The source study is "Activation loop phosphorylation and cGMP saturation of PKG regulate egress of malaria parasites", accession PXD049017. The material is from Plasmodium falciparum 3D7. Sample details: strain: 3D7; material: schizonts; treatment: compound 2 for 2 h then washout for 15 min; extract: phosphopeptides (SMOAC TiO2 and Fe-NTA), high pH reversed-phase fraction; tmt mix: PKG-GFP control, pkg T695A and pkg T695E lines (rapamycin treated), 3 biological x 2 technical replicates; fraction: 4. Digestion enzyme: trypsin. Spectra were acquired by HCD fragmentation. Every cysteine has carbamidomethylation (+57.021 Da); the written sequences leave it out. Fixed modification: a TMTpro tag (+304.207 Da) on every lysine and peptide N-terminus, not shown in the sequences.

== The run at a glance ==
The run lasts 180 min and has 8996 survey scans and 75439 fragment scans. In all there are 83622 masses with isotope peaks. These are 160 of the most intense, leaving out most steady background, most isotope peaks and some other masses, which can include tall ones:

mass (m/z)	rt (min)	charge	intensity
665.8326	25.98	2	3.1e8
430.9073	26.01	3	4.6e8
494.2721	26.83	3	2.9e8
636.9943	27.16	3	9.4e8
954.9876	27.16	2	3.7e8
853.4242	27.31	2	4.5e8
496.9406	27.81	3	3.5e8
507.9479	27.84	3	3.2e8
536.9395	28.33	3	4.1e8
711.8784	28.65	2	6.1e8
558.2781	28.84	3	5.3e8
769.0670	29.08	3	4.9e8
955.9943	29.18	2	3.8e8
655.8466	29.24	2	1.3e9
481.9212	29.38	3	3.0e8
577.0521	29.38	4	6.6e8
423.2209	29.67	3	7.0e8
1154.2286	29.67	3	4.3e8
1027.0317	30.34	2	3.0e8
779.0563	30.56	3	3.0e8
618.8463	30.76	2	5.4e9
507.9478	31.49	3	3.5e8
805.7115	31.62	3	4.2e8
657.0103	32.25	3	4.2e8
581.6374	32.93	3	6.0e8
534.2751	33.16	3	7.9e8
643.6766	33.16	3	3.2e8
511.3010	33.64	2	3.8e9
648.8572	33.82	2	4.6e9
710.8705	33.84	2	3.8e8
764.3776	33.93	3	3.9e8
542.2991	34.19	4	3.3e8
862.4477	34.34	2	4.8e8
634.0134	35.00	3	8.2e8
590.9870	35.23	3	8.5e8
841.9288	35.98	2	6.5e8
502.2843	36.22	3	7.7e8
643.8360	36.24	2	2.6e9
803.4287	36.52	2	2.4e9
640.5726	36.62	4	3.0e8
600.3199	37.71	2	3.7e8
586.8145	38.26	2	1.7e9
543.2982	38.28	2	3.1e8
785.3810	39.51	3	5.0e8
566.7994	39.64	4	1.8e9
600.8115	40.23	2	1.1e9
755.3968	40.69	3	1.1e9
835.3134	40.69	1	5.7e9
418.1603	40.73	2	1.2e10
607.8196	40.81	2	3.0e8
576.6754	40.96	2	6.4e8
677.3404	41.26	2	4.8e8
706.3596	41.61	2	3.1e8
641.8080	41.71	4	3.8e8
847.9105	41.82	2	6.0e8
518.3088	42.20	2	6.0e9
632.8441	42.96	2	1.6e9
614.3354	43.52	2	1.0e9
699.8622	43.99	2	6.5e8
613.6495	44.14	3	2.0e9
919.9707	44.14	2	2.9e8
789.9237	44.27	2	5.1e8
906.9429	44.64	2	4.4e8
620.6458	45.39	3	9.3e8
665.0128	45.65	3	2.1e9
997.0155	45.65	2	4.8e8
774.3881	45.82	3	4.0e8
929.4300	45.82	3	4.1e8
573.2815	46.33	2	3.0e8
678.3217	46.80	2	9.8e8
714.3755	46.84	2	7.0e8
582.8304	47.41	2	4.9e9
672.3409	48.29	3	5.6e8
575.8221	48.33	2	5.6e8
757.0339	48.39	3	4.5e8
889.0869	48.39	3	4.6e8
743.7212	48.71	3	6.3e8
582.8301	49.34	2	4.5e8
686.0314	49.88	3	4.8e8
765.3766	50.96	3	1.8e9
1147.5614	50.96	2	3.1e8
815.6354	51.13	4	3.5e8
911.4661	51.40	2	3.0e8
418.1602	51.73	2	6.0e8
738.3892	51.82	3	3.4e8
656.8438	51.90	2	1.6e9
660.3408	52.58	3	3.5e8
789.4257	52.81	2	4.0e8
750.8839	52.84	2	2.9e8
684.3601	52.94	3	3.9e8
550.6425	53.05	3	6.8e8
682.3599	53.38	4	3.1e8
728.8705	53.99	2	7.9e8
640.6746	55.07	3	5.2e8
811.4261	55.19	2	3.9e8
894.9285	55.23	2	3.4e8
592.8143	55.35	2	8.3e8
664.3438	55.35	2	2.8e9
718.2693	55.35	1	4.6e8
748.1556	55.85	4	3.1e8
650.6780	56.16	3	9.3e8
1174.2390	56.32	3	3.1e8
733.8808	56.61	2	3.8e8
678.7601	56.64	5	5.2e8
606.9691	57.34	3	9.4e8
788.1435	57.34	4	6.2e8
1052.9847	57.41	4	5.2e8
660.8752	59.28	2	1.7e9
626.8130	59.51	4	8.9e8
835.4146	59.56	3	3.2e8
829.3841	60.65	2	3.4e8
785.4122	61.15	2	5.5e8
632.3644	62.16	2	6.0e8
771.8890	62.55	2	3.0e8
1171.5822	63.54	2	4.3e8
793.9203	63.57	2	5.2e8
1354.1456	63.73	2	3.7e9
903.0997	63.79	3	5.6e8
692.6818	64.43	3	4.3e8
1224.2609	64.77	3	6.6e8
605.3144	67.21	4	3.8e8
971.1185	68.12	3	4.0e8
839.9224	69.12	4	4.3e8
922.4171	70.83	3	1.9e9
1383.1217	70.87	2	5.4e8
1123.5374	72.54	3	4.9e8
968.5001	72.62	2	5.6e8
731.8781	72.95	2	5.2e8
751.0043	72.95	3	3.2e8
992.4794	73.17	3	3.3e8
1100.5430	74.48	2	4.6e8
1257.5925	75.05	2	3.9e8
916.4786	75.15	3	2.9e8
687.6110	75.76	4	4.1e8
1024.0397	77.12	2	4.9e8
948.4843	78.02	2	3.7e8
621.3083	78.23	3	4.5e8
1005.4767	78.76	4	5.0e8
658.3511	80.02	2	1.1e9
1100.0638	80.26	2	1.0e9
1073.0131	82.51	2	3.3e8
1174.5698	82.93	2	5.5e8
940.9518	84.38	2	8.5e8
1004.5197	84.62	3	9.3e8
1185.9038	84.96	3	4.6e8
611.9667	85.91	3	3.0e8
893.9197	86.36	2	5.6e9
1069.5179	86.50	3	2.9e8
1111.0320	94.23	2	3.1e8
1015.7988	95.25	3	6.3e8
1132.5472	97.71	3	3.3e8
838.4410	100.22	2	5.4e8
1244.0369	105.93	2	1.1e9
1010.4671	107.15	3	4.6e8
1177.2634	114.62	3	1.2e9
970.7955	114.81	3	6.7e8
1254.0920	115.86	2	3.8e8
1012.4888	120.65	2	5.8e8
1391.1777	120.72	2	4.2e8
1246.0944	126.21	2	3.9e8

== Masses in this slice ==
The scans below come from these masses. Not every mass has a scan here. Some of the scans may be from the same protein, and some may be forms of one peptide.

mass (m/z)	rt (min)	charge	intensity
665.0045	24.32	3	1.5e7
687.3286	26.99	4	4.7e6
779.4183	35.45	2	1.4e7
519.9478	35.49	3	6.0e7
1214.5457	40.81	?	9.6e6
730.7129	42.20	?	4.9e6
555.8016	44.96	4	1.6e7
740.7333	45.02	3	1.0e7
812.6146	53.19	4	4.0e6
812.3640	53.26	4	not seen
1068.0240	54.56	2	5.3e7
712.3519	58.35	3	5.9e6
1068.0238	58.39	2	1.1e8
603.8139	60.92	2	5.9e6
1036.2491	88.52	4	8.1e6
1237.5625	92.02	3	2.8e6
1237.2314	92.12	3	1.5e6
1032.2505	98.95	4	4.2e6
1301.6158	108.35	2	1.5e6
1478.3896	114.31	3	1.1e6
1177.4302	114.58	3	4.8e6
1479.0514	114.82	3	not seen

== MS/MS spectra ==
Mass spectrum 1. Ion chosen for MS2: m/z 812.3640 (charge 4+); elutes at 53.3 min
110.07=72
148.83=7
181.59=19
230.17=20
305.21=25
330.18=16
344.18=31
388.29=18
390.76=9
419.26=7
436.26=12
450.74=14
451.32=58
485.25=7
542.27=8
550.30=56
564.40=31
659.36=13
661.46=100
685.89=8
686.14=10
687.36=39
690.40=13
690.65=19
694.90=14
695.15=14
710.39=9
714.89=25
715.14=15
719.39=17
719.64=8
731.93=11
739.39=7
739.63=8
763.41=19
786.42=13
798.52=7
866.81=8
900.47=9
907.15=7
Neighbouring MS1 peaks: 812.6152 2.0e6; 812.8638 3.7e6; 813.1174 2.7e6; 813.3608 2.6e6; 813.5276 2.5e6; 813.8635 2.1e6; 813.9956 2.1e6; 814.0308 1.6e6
Top hit: MNHVNS(ph)NSS(ph)NNNNDDNNVHPLK (0.55) / MNHVNS(ph)NS(ph)SNNNNDDNNVHPLK (0.40)
Localization is not certain.
From: Serine/threonine protein kinase, putative (PF3D7_0704500, C0H4K5)
Identified fragments for the leading candidate: 661.46 = y3, 110.07 = Imm-H, 451.32 = y1, 550.30 = b2, 687.36 = b3, 344.18 = b3^2, 564.40 = y2, 305.21 = intact tag, 450.74 = b5^2, 659.36 = a3, 786.42 = b4, 436.26 = b1, 900.47 = b5, 542.27 = b7-H3PO4^2, 798.52 = y4, 485.25 = b6-H3PO4^2

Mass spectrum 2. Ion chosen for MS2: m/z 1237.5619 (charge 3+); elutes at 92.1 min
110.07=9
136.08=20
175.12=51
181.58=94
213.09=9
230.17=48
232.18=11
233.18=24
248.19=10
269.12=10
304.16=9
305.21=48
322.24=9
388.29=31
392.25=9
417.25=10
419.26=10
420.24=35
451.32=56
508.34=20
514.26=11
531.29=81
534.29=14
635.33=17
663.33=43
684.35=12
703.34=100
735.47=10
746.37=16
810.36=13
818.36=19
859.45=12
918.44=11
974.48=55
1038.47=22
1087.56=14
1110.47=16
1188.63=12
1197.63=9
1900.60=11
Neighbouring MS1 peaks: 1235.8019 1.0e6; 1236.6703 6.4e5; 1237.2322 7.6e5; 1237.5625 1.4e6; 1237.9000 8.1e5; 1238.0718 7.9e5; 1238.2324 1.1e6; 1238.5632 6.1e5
Top hit: DNEM(ox)LDITS(ph)VGANDEYKYEDGDNLER isolated at M+1 (0.45) / DNEM(ox)LDIT(ph)SVGANDEYKYEDGDNLER isolated at M+1 (0.35) / DNEM(ox)LDITSVGANDEY(ph)KYEDGDNLER isolated at M+1 (0.05) / anything else (0.15)
Localization is not certain.
From: Chromodomain-helicase-DNA-binding protein 1 homolog, putative (PF3D7_1023900, Q8IJG6)
Identified fragments for the leading candidate: 703.34 = y6, 531.29 = y4, 974.48 = b6-CH4SO, 175.12 = y1, 305.21 = intact tag, 663.33 = b3, 420.24 = b1, 1038.47 = b6, 136.08 = Imm-Y, 818.36 = y7, 635.33 = a3, 746.37 = b4-CH4SO, 1110.47 = y9, 1087.56 = b7-CH4SO, 534.29 = b2, 810.36 = b4, 859.45 = b5-CH4SO, 514.26 = y4-NH3, 417.25 = y3, 392.25 = a1, 304.16 = y2

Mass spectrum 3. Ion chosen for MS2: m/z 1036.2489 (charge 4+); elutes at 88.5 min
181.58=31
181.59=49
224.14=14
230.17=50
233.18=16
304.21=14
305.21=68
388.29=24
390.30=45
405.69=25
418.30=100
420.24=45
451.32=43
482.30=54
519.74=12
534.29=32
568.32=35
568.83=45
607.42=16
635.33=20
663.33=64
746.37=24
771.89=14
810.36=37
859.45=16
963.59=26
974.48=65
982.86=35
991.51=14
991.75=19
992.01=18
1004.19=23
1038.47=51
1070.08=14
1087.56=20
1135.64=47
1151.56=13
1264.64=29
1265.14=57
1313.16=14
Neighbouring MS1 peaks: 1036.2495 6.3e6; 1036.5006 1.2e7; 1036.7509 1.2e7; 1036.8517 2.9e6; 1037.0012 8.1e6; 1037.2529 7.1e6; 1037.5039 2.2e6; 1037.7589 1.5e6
Top hit: DNEM(ox)LDITS(ph)VGANDEYKYEDGDNLERK (0.60) / DNEM(ox)LDIT(ph)SVGANDEYKYEDGDNLERK (0.20) / DNEM(ox)LDITSVGANDEY(ph)KYEDGDNLERK (0.05) / anything else (0.15)
Localization is not certain.
From: Chromodomain-helicase-DNA-binding protein 1 homolog, putative (PF3D7_1023900, Q8IJG6)
Identified fragments for the leading candidate: 305.21 = intact tag, 974.48 = b6-CH4SO, 663.33 = b3, 482.30 = y5^2, 1038.47 = b6, 1135.64 = y7, 420.24 = b1, 568.83 = y7^2 isotope, 451.32 = y1, 810.36 = b4, 568.32 = y7^2, 534.29 = b2, 963.59 = y5, 746.37 = b4-CH4SO, 635.33 = a3, 1087.56 = b7-CH4SO, 859.45 = b5-CH4SO, 607.42 = y2, 304.21 = y2^2, 771.89 = y10^2, 1151.56 = b7

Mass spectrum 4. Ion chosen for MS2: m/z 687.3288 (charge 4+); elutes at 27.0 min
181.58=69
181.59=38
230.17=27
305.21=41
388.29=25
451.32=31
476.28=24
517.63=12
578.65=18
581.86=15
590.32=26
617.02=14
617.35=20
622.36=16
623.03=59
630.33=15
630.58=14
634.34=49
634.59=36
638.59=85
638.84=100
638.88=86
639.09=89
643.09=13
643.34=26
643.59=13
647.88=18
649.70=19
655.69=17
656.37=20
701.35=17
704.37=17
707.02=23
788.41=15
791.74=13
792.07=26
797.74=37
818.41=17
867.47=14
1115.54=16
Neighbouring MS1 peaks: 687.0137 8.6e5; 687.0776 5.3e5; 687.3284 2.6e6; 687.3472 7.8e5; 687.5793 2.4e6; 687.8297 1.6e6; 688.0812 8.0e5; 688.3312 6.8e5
Top hit: GNNNNNS(ph)NTTSRLSS(ph)NRK (0.15) / GNNNNNSNTTS(ph)RLSS(ph)NRK (0.10) / GNNNNNS(ph)NTTSRLS(ph)SNRK (0.10) / GNNNNNSNTTSRLS(ph)S(ph)NRK (0.10) / anything else (0.55)
Localization is not certain.
From: Chromodomain-helicase-DNA-binding protein 1 homolog, putative (PF3D7_1023900, Q8IJG6), if the peptide is right
Identified fragments for the leading candidate: 305.21 = intact tag, 451.32 = y1, 590.32 = b3, 476.28 = b2, 704.37 = b4, 818.41 = b5

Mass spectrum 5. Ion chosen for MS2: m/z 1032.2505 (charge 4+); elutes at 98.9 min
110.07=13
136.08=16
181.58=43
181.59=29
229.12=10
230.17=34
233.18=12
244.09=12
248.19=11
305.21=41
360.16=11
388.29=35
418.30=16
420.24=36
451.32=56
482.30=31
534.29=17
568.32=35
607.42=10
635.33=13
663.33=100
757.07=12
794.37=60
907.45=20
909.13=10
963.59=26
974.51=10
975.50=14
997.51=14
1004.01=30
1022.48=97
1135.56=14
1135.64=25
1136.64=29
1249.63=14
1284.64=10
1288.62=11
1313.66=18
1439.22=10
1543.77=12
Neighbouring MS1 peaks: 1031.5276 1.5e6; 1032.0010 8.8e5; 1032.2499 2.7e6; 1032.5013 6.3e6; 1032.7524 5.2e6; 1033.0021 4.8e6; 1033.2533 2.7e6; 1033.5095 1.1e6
Top hit: DNEMLDITS(ph)VGANDEYKYEDGDNLERK (0.30) / DNEMLDITSVGANDEYKY(ph)EDGDNLERK (0.25) / DNEMLDITSVGANDEY(ph)KYEDGDNLERK (0.20) / DNEMLDIT(ph)SVGANDEYKYEDGDNLERK (0.10)
Localization is not certain.
From: Chromodomain-helicase-DNA-binding protein 1 homolog, putative (PF3D7_1023900, Q8IJG6)
Identified fragments for the leading candidate: 663.33 = b3, 1022.48 = b6, 794.37 = b4, 451.32 = y1, 305.21 = intact tag, 420.24 = b1, 568.32 = y7^2, 482.30 = y5^2, 1136.64 = y7 isotope, 963.59 = y5, 1135.64 = y7, 907.45 = b5, 534.29 = b2, 136.08 = Imm-Y, 1135.56 = b7, 635.33 = a3, 244.09 = int. NE, 360.16 = int. MLD, 229.12 = int. LD, 607.42 = y2

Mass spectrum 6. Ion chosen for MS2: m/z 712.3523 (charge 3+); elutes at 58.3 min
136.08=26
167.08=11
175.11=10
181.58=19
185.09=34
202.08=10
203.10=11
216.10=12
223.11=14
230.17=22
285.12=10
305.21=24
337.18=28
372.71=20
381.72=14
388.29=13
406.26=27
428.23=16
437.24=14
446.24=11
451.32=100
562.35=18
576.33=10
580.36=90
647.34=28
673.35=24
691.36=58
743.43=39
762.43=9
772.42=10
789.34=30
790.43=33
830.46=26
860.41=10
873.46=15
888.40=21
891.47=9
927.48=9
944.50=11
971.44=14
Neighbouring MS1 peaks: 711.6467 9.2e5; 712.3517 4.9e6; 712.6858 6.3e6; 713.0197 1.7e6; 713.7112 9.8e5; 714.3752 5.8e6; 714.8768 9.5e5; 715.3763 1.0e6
Top hit: TTS(ph)DVTTTNSYEK (0.60) / TT(ph)SDVTTTNSYEK (0.35)
Localization is not certain.
From: Chromodomain-helicase-DNA-binding protein 1 homolog, putative (PF3D7_1023900, Q8IJG6)
Identified fragments for the leading candidate: 451.32 = y1, 580.36 = y2, 691.36 = b4-H3PO4, 743.43 = y3, 185.09 = int. TT-H2O, 790.43 = b5-H3PO4, 789.34 = b4, 406.26 = b1, 830.46 = y4, 136.08 = Imm-Y, 305.21 = intact tag, 888.40 = b5, 562.35 = y2-H2O, 971.44 = b6-H2O, 216.10 = int. TN, 944.50 = y5, 203.10 = int. TT, 576.33 = b3-H3PO4, 202.08 = int. NS, 175.11 = int. TT-CO, 860.41 = a5, 891.47 = b6-H3PO4, 927.48 = y5-NH3

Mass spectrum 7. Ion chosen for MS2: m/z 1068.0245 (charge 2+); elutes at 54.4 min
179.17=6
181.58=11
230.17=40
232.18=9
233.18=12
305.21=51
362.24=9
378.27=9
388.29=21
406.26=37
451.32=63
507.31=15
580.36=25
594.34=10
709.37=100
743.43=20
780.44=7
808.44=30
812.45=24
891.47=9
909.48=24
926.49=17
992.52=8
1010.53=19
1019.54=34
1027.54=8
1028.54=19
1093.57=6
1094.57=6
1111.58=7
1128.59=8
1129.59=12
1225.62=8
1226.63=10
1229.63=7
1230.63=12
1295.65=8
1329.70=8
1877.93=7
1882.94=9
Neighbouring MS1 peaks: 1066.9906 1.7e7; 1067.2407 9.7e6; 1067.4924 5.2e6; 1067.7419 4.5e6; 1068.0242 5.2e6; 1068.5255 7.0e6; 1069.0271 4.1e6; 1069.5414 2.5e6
Top hit: TTSDVTTTNS(ph)YEK (0.99)
From: Chromodomain-helicase-DNA-binding protein 1 homolog, putative (PF3D7_1023900, Q8IJG6)
Identified fragments: 709.37 = b4, 451.32 = y1, 305.21 = intact tag, 406.26 = b1, 808.44 = b5, 580.36 = y2, 909.48 = b6, 812.45 = y4-H3PO4, 743.43 = y3, 1010.53 = b7, 926.49 = y5-H3PO4, 507.31 = b2, 1226.63 = b9 isotope, 594.34 = b3, 378.27 = a1, 891.47 = b6-H2O, 1225.62 = b9, 1128.59 = y7-H3PO4, 1027.54 = y6-H3PO4, 992.52 = b7-H2O, 780.44 = a5, 1111.58 = b8, 1229.63 = y8-H3PO4, 1094.57 = b8-H2O isotope, 1093.57 = b8-H2O

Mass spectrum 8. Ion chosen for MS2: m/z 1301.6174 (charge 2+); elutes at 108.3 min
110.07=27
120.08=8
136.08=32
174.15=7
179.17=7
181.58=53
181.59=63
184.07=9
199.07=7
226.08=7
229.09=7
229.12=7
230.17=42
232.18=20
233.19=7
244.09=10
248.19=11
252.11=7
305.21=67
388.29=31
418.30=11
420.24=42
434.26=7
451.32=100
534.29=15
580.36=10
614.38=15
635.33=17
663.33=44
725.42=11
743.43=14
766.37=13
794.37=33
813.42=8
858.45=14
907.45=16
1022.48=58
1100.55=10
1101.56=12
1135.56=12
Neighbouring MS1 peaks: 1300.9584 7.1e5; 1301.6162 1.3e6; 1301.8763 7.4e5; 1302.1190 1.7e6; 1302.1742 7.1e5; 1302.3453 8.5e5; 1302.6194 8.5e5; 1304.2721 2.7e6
Top hit: DNEMLDITS(ph)VGANDEYK (0.55) / DNEMLDIT(ph)SVGANDEYK (0.45)
Localization is not certain.
From: Chromodomain-helicase-DNA-binding protein 1 homolog, putative (PF3D7_1023900, Q8IJG6)
Identified fragments for the leading candidate: 451.32 = y1, 305.21 = intact tag, 1022.48 = b6, 663.33 = b3, 420.24 = b1, 794.37 = b4, 136.08 = Imm-Y, 635.33 = a3, 907.45 = b5, 534.29 = b2, 614.38 = y2, 743.43 = y3, 858.45 = y4, 766.37 = a4, 1101.56 = y7 isotope, 1135.56 = b7, 725.42 = y3-H2O, 1100.55 = y7, 244.09 = int. NE, 229.12 = int. LD, 226.08 = int. NE-H2O

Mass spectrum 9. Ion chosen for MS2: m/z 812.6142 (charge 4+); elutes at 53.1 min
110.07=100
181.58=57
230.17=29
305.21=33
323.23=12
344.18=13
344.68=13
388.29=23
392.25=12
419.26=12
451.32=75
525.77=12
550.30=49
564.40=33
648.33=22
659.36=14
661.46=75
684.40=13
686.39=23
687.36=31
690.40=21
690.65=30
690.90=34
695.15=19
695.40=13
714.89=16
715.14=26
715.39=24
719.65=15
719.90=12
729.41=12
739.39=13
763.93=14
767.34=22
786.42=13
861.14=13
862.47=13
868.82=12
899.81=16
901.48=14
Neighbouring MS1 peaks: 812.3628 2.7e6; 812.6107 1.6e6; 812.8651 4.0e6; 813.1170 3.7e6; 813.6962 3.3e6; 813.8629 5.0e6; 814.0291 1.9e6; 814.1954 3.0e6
Top hit: MNHVNS(ph)NSS(ph)NNNNDDNNVHPLK isolated at M+1 (0.30) / MNHVNS(ph)NS(ph)SNNNNDDNNVHPLK isolated at M+1 (0.30) / MNHVNSNS(ph)S(ph)NNNNDDNNVHPLK isolated at M+1 (0.20) / anything else (0.20)
Localization is not certain.
From: Serine/threonine protein kinase, putative (PF3D7_0704500, C0H4K5)
Identified fragments for the leading candidate: 110.07 = Imm-H, 661.46 = y3, 451.32 = y1, 550.30 = b2, 564.40 = y2, 305.21 = intact tag, 687.36 = b3, 659.36 = a3, 344.68 = b3^2 isotope, 344.18 = b3^2, 786.42 = b4

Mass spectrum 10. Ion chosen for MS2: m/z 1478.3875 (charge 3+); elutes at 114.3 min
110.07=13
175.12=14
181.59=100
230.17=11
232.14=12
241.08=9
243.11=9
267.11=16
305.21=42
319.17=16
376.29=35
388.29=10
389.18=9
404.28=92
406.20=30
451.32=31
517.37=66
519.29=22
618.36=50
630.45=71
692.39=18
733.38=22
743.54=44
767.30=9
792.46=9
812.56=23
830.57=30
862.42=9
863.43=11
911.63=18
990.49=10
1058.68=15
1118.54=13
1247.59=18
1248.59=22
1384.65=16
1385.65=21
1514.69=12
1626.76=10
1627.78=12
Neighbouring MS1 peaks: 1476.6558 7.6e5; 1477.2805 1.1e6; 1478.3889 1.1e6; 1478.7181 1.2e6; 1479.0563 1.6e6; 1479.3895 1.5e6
Top hit: VILLSVENGNQVNEEENQS(ph)QVVLEHEQQEDVLSSGR (0.98)
From: Chromodomain-helicase-DNA-binding protein 1 homolog, putative (PF3D7_1023900, Q8IJG6)
Identified fragments: 404.28 = b1, 630.45 = b3, 517.37 = b2, 618.36 = y6, 743.54 = b4, 305.21 = intact tag, 376.29 = a1, 830.57 = b5, 406.20 = y4, 812.56 = b5-H2O, 1248.59 = y11 isotope, 733.38 = y7, 519.29 = y5, 1385.65 = y12 isotope, 911.63 = b6-H2O, 1247.59 = y11, 319.17 = y3, 267.11 = int. EH, 1384.65 = y12, 1058.68 = b7, 175.12 = y1, 1118.54 = y10, 110.07 = Imm-H, 1627.78 = y14 isotope, 232.14 = y2, 863.43 = y15^2, 990.49 = y9, 1626.76 = y14, 389.18 = y4-NH3, 243.11 = int. NQ, 862.42 = y8

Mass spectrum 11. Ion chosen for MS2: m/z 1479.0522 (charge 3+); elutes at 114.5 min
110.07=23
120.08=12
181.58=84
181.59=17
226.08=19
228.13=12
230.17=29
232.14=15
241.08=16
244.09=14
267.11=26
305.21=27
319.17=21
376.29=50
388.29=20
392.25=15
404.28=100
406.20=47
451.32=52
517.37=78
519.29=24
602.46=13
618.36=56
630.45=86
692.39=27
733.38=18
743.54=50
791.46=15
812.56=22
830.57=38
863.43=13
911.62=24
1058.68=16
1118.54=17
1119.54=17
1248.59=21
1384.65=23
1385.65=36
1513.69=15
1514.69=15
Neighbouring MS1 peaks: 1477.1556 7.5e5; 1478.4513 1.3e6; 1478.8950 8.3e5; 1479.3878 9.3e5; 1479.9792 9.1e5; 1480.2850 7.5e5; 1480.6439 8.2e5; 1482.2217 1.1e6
Top hit: VILLSVENGNQVNEEENQS(ph)QVVLEHEQQEDVLSSGR isolated at M+2 (0.45) / VILLSVEN(deam)GNQVNEEENQS(ph)QVVLEHEQQEDVLSSGR isolated at M+1 (0.20) / VILLSVENGNQVN(deam)EEENQS(ph)QVVLEHEQQEDVLSSGR isolated at M+1 (0.05) / VILLSVENGNQVNEEEN(deam)QS(ph)QVVLEHEQQEDVLSSGR isolated at M+1 (0.05) / anything else (0.25)
The extra dalton could be deamidation or an isotope peak.
From: Chromodomain-helicase-DNA-binding protein 1 homolog, putative (PF3D7_1023900, Q8IJG6), if the peptide is right
Identified fragments for the leading candidate: 404.28 = b1, 630.45 = b3, 517.37 = b2, 618.36 = y6, 376.29 = a1, 743.54 = b4, 406.20 = y4, 830.57 = b5, 1385.65 = y12 isotope, 305.21 = intact tag, 267.11 = int. EH, 519.29 = y5, 911.62 = b6-H2O, 110.07 = Imm-H, 1384.65 = y12, 812.56 = b5-H2O, 319.17 = y3, 226.08 = int. EN-H2O, 733.38 = y7, 1119.54 = y10 isotope, 1118.54 = y10, 1058.68 = b7, 1514.69 = y13 isotope, 232.14 = y2, 1513.69 = y13, 244.09 = int. EN, 863.43 = y15^2, 602.46 = a3, 228.13 = int. QV

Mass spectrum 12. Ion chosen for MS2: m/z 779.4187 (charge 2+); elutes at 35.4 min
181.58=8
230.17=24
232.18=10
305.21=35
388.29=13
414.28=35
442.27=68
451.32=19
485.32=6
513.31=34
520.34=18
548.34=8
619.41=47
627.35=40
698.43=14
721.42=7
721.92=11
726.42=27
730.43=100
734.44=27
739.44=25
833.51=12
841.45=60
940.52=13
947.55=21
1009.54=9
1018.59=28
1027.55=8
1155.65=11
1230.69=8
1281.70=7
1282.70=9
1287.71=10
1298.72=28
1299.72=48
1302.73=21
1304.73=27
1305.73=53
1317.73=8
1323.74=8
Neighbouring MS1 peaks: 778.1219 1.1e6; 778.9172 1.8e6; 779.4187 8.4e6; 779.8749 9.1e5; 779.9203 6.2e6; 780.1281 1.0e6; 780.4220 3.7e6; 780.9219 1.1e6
Top hit: HANVDVS(ph)K (0.99)
From: Chromodomain-helicase-DNA-binding protein 1 homolog, putative (PF3D7_1023900, Q8IJG6)
Identified fragments: 730.43 = precursor-H3PO4^2, 442.27 = b1, 841.45 = b5, 619.41 = y3-H3PO4, 627.35 = b3, 305.21 = intact tag, 414.28 = a1, 513.31 = b2, 1018.59 = y7-H3PO4, 734.44 = y4-H3PO4, 726.42 = b4, 947.55 = y6-H3PO4, 451.32 = y1, 520.34 = y2-H3PO4, 698.43 = a4, 940.52 = b6, 833.51 = y5-H3PO4, 1009.54 = b7-H3PO4, 485.32 = a2

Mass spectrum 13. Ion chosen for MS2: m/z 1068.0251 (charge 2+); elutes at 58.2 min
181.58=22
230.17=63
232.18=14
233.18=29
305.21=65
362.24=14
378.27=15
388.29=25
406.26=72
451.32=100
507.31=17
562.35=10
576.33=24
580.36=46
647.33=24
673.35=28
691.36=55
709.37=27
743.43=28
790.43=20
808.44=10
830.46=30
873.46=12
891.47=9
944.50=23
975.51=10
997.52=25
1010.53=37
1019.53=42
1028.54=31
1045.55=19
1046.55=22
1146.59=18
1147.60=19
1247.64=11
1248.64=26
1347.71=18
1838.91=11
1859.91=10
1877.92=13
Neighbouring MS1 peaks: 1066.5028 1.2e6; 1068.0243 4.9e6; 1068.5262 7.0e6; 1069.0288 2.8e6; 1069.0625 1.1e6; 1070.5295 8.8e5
Same precursor as scan 7, but 4 min later. A modification may sit on another residue here, which would move the fragments between the two sites. The peaks in common include that scan's b1, b2, y1, y2 and y3.
Top hit: TTS(ph)DVTTTNSYEK (0.75) / TTSDVT(ph)TTNSYEK (0.25)
Localization is not certain.
From: Chromodomain-helicase-DNA-binding protein 1 homolog, putative (PF3D7_1023900, Q8IJG6)
Identified fragments for the leading candidate: 451.32 = y1, 406.26 = b1, 305.21 = intact tag, 691.36 = b4-H3PO4, 580.36 = y2, 830.46 = y4, 743.43 = y3, 576.33 = b3-H3PO4, 944.50 = y5, 1046.55 = y6 isotope, 790.43 = b5-H3PO4, 1147.60 = y7 isotope, 1045.55 = y6, 1146.59 = y7, 507.31 = b2, 378.27 = a1, 1247.64 = y8, 562.35 = y2-H2O, 891.47 = b6-H3PO4

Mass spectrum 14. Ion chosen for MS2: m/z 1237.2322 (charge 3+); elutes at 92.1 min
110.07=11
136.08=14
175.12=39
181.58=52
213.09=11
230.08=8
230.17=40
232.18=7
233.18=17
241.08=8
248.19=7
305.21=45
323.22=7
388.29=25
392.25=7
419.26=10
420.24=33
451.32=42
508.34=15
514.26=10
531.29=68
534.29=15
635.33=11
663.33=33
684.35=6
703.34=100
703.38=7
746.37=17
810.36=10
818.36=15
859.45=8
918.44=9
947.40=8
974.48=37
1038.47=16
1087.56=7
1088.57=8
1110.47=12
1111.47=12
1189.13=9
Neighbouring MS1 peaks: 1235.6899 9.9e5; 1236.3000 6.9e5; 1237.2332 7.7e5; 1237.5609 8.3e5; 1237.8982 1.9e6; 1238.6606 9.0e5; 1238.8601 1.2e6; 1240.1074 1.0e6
Top hit: DNEM(ox)LDITS(ph)VGANDEYKYEDGDNLER (0.45) / DNEM(ox)LDIT(ph)SVGANDEYKYEDGDNLER (0.40) / DNEM(ox)LDITSVGANDEY(ph)KYEDGDNLER (0.05)
Localization is not certain.
From: Chromodomain-helicase-DNA-binding protein 1 homolog, putative (PF3D7_1023900, Q8IJG6)
Identified fragments for the leading candidate: 703.34 = y6, 531.29 = y4, 305.21 = intact tag, 175.12 = y1, 974.48 = b6-CH4SO, 420.24 = b1, 663.33 = b3, 746.37 = b4-CH4SO, 1038.47 = b6, 534.29 = b2, 818.36 = y7, 136.08 = Imm-Y, 1111.47 = y9 isotope, 1110.47 = y9, 635.33 = a3, 514.26 = y4-NH3, 810.36 = b4, 1088.57 = b7-CH4SO isotope, 230.08 = int. ND, 947.40 = y8, 859.45 = b5-CH4SO, 1087.56 = b7-CH4SO, 392.25 = a1

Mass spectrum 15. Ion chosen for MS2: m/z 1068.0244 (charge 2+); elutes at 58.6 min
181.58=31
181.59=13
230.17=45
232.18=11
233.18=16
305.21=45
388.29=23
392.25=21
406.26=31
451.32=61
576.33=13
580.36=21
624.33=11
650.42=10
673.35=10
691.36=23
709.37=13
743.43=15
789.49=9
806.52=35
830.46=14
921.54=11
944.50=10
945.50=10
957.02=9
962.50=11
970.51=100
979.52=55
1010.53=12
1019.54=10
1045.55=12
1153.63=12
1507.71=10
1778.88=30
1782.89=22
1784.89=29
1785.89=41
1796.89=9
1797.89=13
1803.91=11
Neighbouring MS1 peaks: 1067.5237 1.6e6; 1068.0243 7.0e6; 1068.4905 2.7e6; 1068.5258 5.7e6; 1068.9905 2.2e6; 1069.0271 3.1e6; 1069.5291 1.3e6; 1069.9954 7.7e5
The same precursor as scan 7, but 4 min later. A modification may sit on another residue here, which would move the fragments between the two sites. Recurring here: that scan's b1, b4, y1, y2 and y3.
Top hit: TTSDVT(ph)TTNSYEK (0.50) / TTSDVTT(ph)TNSYEK (0.25) / TTS(ph)DVTTTNSYEK (0.10) / TTSDVTTT(ph)NSYEK (0.10)
Localization is not certain.
From: Chromodomain-helicase-DNA-binding protein 1 homolog, putative (PF3D7_1023900, Q8IJG6)
Identified fragments for the leading candidate: 451.32 = y1, 305.21 = intact tag, 406.26 = b1, 691.36 = b4-H2O, 580.36 = y2, 743.43 = y3, 830.46 = y4, 709.37 = b4, 576.33 = b3-H2O, 1045.55 = y6, 945.50 = y5 isotope, 944.50 = y5

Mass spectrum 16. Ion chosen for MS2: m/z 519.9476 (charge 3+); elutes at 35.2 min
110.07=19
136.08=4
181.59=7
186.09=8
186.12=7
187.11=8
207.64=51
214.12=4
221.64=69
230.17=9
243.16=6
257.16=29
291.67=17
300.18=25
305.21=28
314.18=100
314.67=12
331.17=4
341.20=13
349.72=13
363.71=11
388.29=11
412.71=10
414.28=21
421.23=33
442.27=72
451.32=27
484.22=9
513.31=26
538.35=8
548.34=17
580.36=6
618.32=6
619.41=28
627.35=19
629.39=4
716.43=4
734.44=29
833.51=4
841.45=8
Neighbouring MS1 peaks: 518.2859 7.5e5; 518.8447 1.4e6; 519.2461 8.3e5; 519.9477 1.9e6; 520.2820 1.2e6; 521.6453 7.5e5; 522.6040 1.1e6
The same neutral mass as scan 12, at another charge and at about the same time. Recurring here: scan 12's b1, b2, b3, b5 and y1.
Top hit: HANVDVS(ph)K (0.99)
From: Chromodomain-helicase-DNA-binding protein 1 homolog, putative (PF3D7_1023900, Q8IJG6)
Identified fragments: 314.18 = b3^2, 442.27 = b1, 221.64 = b1^2, 421.23 = b5^2, 257.16 = b2^2, 734.44 = y4-H3PO4, 619.41 = y3-H3PO4, 305.21 = intact tag, 451.32 = y1, 513.31 = b2, 414.28 = a1, 110.07 = Imm-H, 627.35 = b3, 363.71 = b4^2, 412.71 = b5-NH3^2, 186.09 = int. AN, 841.45 = b5, 186.12 = int. NV-CO, 618.32 = y2, 833.51 = y5-H3PO4, 214.12 = int. NV

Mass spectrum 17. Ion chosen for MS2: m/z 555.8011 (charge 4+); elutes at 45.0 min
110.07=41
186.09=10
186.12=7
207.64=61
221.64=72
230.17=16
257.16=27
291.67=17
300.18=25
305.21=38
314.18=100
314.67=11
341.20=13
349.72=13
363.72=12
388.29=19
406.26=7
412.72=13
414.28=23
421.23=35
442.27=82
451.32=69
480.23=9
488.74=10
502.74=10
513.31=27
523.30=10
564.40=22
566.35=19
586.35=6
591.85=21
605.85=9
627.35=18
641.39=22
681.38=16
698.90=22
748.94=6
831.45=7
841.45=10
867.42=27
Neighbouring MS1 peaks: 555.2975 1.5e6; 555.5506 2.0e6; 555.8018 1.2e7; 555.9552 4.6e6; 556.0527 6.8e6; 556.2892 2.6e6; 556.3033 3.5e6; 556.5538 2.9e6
Compared with scan 12, the neutral mass is about 662.35 Da heavier. Recurring here: scan 12's b1, b2, b3, b5 and y1.
Top hit: HANVDVS(ph)KDDK (0.99)
From: Chromodomain-helicase-DNA-binding protein 1 homolog, putative (PF3D7_1023900, Q8IJG6)
Identified fragments: 314.18 = b3^2, 442.27 = b1, 221.64 = b1^2, 451.32 = y1, 110.07 = Imm-H, 305.21 = intact tag, 421.23 = b5^2, 257.16 = b2^2, 513.31 = b2, 414.28 = a1, 698.90 = y7-H3PO4^2, 641.39 = y6-H3PO4^2, 591.85 = y5-H3PO4^2, 566.35 = y2, 627.35 = b3, 681.38 = y3, 412.72 = b5-NH3^2, 363.72 = b4^2, 841.45 = b5, 186.09 = int. AN

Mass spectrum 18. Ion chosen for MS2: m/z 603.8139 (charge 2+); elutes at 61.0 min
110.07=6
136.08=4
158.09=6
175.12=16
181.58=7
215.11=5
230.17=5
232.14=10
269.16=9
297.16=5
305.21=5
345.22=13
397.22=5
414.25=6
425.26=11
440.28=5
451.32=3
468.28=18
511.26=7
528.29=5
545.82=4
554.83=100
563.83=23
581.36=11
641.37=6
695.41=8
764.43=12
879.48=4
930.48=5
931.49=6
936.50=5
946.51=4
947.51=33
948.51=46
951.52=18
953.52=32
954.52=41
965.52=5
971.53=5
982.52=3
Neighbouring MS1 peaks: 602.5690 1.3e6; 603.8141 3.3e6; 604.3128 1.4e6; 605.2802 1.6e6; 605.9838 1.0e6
Top hit: YINS(ph)IGR (0.99)
From: Serine/threonine protein kinase, putative (PF3D7_0704500, C0H4K5)
Identified fragments: 554.83 = precursor-H3PO4^2, 468.28 = b1, 175.12 = y1, 345.22 = y3, 764.43 = b4-H3PO4, 581.36 = b2, 232.14 = y2, 695.41 = b3, 414.25 = y4-H3PO4, 158.09 = y1-NH3, 641.37 = y6-H3PO4, 440.28 = a1, 528.29 = y5-H3PO4, 305.21 = intact tag, 215.11 = y2-NH3, 136.08 = Imm-Y

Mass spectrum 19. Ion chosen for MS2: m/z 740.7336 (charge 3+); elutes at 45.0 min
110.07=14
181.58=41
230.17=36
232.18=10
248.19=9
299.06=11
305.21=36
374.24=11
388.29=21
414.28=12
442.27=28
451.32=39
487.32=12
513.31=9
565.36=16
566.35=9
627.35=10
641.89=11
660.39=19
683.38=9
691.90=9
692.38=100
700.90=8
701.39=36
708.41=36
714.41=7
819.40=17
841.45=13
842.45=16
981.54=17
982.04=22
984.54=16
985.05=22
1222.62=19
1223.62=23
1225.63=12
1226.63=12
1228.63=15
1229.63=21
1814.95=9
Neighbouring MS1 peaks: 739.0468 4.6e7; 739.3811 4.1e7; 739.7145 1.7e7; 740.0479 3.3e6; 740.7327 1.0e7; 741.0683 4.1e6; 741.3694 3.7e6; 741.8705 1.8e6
The same neutral mass as scan 17, at another charge and at about the same time. Shared peaks include that scan's b1, b2, b3, b5, y1 and y2.
Top hit: HANVDVS(ph)KDDK (0.99)
From: Chromodomain-helicase-DNA-binding protein 1 homolog, putative (PF3D7_1023900, Q8IJG6)
Identified fragments: 451.32 = y1, 305.21 = intact tag, 708.41 = b4-H2O, 442.27 = b1, 110.07 = Imm-H, 841.45 = b5, 414.28 = a1, 627.35 = b3, 566.35 = y2, 513.31 = b2

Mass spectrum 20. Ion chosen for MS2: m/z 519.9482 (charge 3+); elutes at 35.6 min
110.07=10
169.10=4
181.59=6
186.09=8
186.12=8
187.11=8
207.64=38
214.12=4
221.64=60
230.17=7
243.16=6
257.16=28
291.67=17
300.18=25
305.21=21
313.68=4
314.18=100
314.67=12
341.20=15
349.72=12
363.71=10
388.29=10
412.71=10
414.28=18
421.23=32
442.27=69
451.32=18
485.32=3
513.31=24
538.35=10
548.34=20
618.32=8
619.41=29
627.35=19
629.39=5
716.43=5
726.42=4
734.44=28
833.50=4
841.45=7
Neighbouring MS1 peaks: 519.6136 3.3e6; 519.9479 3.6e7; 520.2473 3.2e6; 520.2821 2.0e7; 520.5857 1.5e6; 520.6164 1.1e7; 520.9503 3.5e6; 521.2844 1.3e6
Same neutral mass as scan 12, at another charge and at about the same time. Recurring here: scan 12's b1, b2, b3, b4, b5 and y1.
Top hit: HANVDVS(ph)K (0.99)
From: Chromodomain-helicase-DNA-binding protein 1 homolog, putative (PF3D7_1023900, Q8IJG6)
Identified fragments: 314.18 = b3^2, 442.27 = b1, 221.64 = b1^2, 421.23 = b5^2, 619.41 = y3-H3PO4, 734.44 = y4-H3PO4, 257.16 = b2^2, 513.31 = b2, 305.21 = intact tag, 627.35 = b3, 414.28 = a1, 451.32 = y1, 363.71 = b4^2, 110.07 = Imm-H, 412.71 = b5-NH3^2, 186.12 = int. NV-CO, 186.09 = int. AN, 618.32 = y2, 841.45 = b5, 214.12 = int. NV, 833.50 = y5-H3PO4, 726.42 = b4, 485.32 = a2

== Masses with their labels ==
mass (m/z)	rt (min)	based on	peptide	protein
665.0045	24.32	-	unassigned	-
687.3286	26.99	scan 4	GNNNNNS(ph)NTTSRLSS(ph)NRK (only a guess)	Chromodomain-helicase-DNA-binding protein 1 homolog, putative (Q8IJG6), if the peptide is right
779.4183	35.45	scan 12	HANVDVS(ph)K	Chromodomain-helicase-DNA-binding protein 1 homolog, putative (Q8IJG6)
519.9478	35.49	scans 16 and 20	HANVDVS(ph)K	Chromodomain-helicase-DNA-binding protein 1 homolog, putative (Q8IJG6)
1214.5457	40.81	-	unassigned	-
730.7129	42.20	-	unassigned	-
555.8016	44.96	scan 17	HANVDVS(ph)KDDK	Chromodomain-helicase-DNA-binding protein 1 homolog, putative (Q8IJG6)
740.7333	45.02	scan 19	HANVDVS(ph)KDDK	Chromodomain-helicase-DNA-binding protein 1 homolog, putative (Q8IJG6)
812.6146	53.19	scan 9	MNHVNS(ph)NSS(ph)NNNNDDNNVHPLK isolated at M+1 (site uncertain)	Serine/threonine protein kinase, putative (C0H4K5)
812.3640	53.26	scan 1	MNHVNS(ph)NSS(ph)NNNNDDNNVHPLK (site uncertain)	Serine/threonine protein kinase, putative (C0H4K5)
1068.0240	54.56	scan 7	TTSDVTTTNS(ph)YEK	Chromodomain-helicase-DNA-binding protein 1 homolog, putative (Q8IJG6)
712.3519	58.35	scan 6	TTS(ph)DVTTTNSYEK (site uncertain)	Chromodomain-helicase-DNA-binding protein 1 homolog, putative (Q8IJG6)
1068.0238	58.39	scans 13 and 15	TTS(ph)DVTTTNSYEK (site uncertain)	Chromodomain-helicase-DNA-binding protein 1 homolog, putative (Q8IJG6)
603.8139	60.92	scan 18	YINS(ph)IGR	Serine/threonine protein kinase, putative (C0H4K5)
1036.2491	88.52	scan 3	DNEM(ox)LDITS(ph)VGANDEYKYEDGDNLERK (site uncertain)	Chromodomain-helicase-DNA-binding protein 1 homolog, putative (Q8IJG6)
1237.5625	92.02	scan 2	DNEM(ox)LDITS(ph)VGANDEYKYEDGDNLER isolated at M+1 (site uncertain)	Chromodomain-helicase-DNA-binding protein 1 homolog, putative (Q8IJG6)
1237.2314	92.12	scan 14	DNEM(ox)LDITS(ph)VGANDEYKYEDGDNLER (site uncertain)	Chromodomain-helicase-DNA-binding protein 1 homolog, putative (Q8IJG6)
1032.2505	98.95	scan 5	DNEMLDITS(ph)VGANDEYKYEDGDNLERK (site uncertain)	Chromodomain-helicase-DNA-binding protein 1 homolog, putative (Q8IJG6)
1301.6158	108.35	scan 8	DNEMLDITS(ph)VGANDEYK (site uncertain)	Chromodomain-helicase-DNA-binding protein 1 homolog, putative (Q8IJG6)
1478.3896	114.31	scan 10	VILLSVENGNQVNEEENQS(ph)QVVLEHEQQEDVLSSGR	Chromodomain-helicase-DNA-binding protein 1 homolog, putative (Q8IJG6)
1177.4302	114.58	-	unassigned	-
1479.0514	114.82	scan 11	VILLSVENGNQVNEEENQS(ph)QVVLEHEQQEDVLSSGR isolated at M+2 (only a guess)	Chromodomain-helicase-DNA-binding protein 1 homolog, putative (Q8IJG6), if the peptide is right

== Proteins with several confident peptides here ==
- Scans 1, 9 and 18: 2 peptides of Serine/threonine protein kinase, putative (PF3D7_0704500, C0H4K5). These scans cover residues 335-356 and 1415-1421 of its 1603 residues.
- Scans 2, 3, 5, 6, 7, 8, 10, 12, 13, 14, 15, 16, 17, 19 and 20: 7 peptides of Chromodomain-helicase-DNA-binding protein 1 homolog, putative (PF3D7_1023900, Q8IJG6). These scans cover residues 2734-2744, 2924-2950, 3027-3062 and 3098-3110 of its 3328 residues. Scans 4 and 11 may belong here too.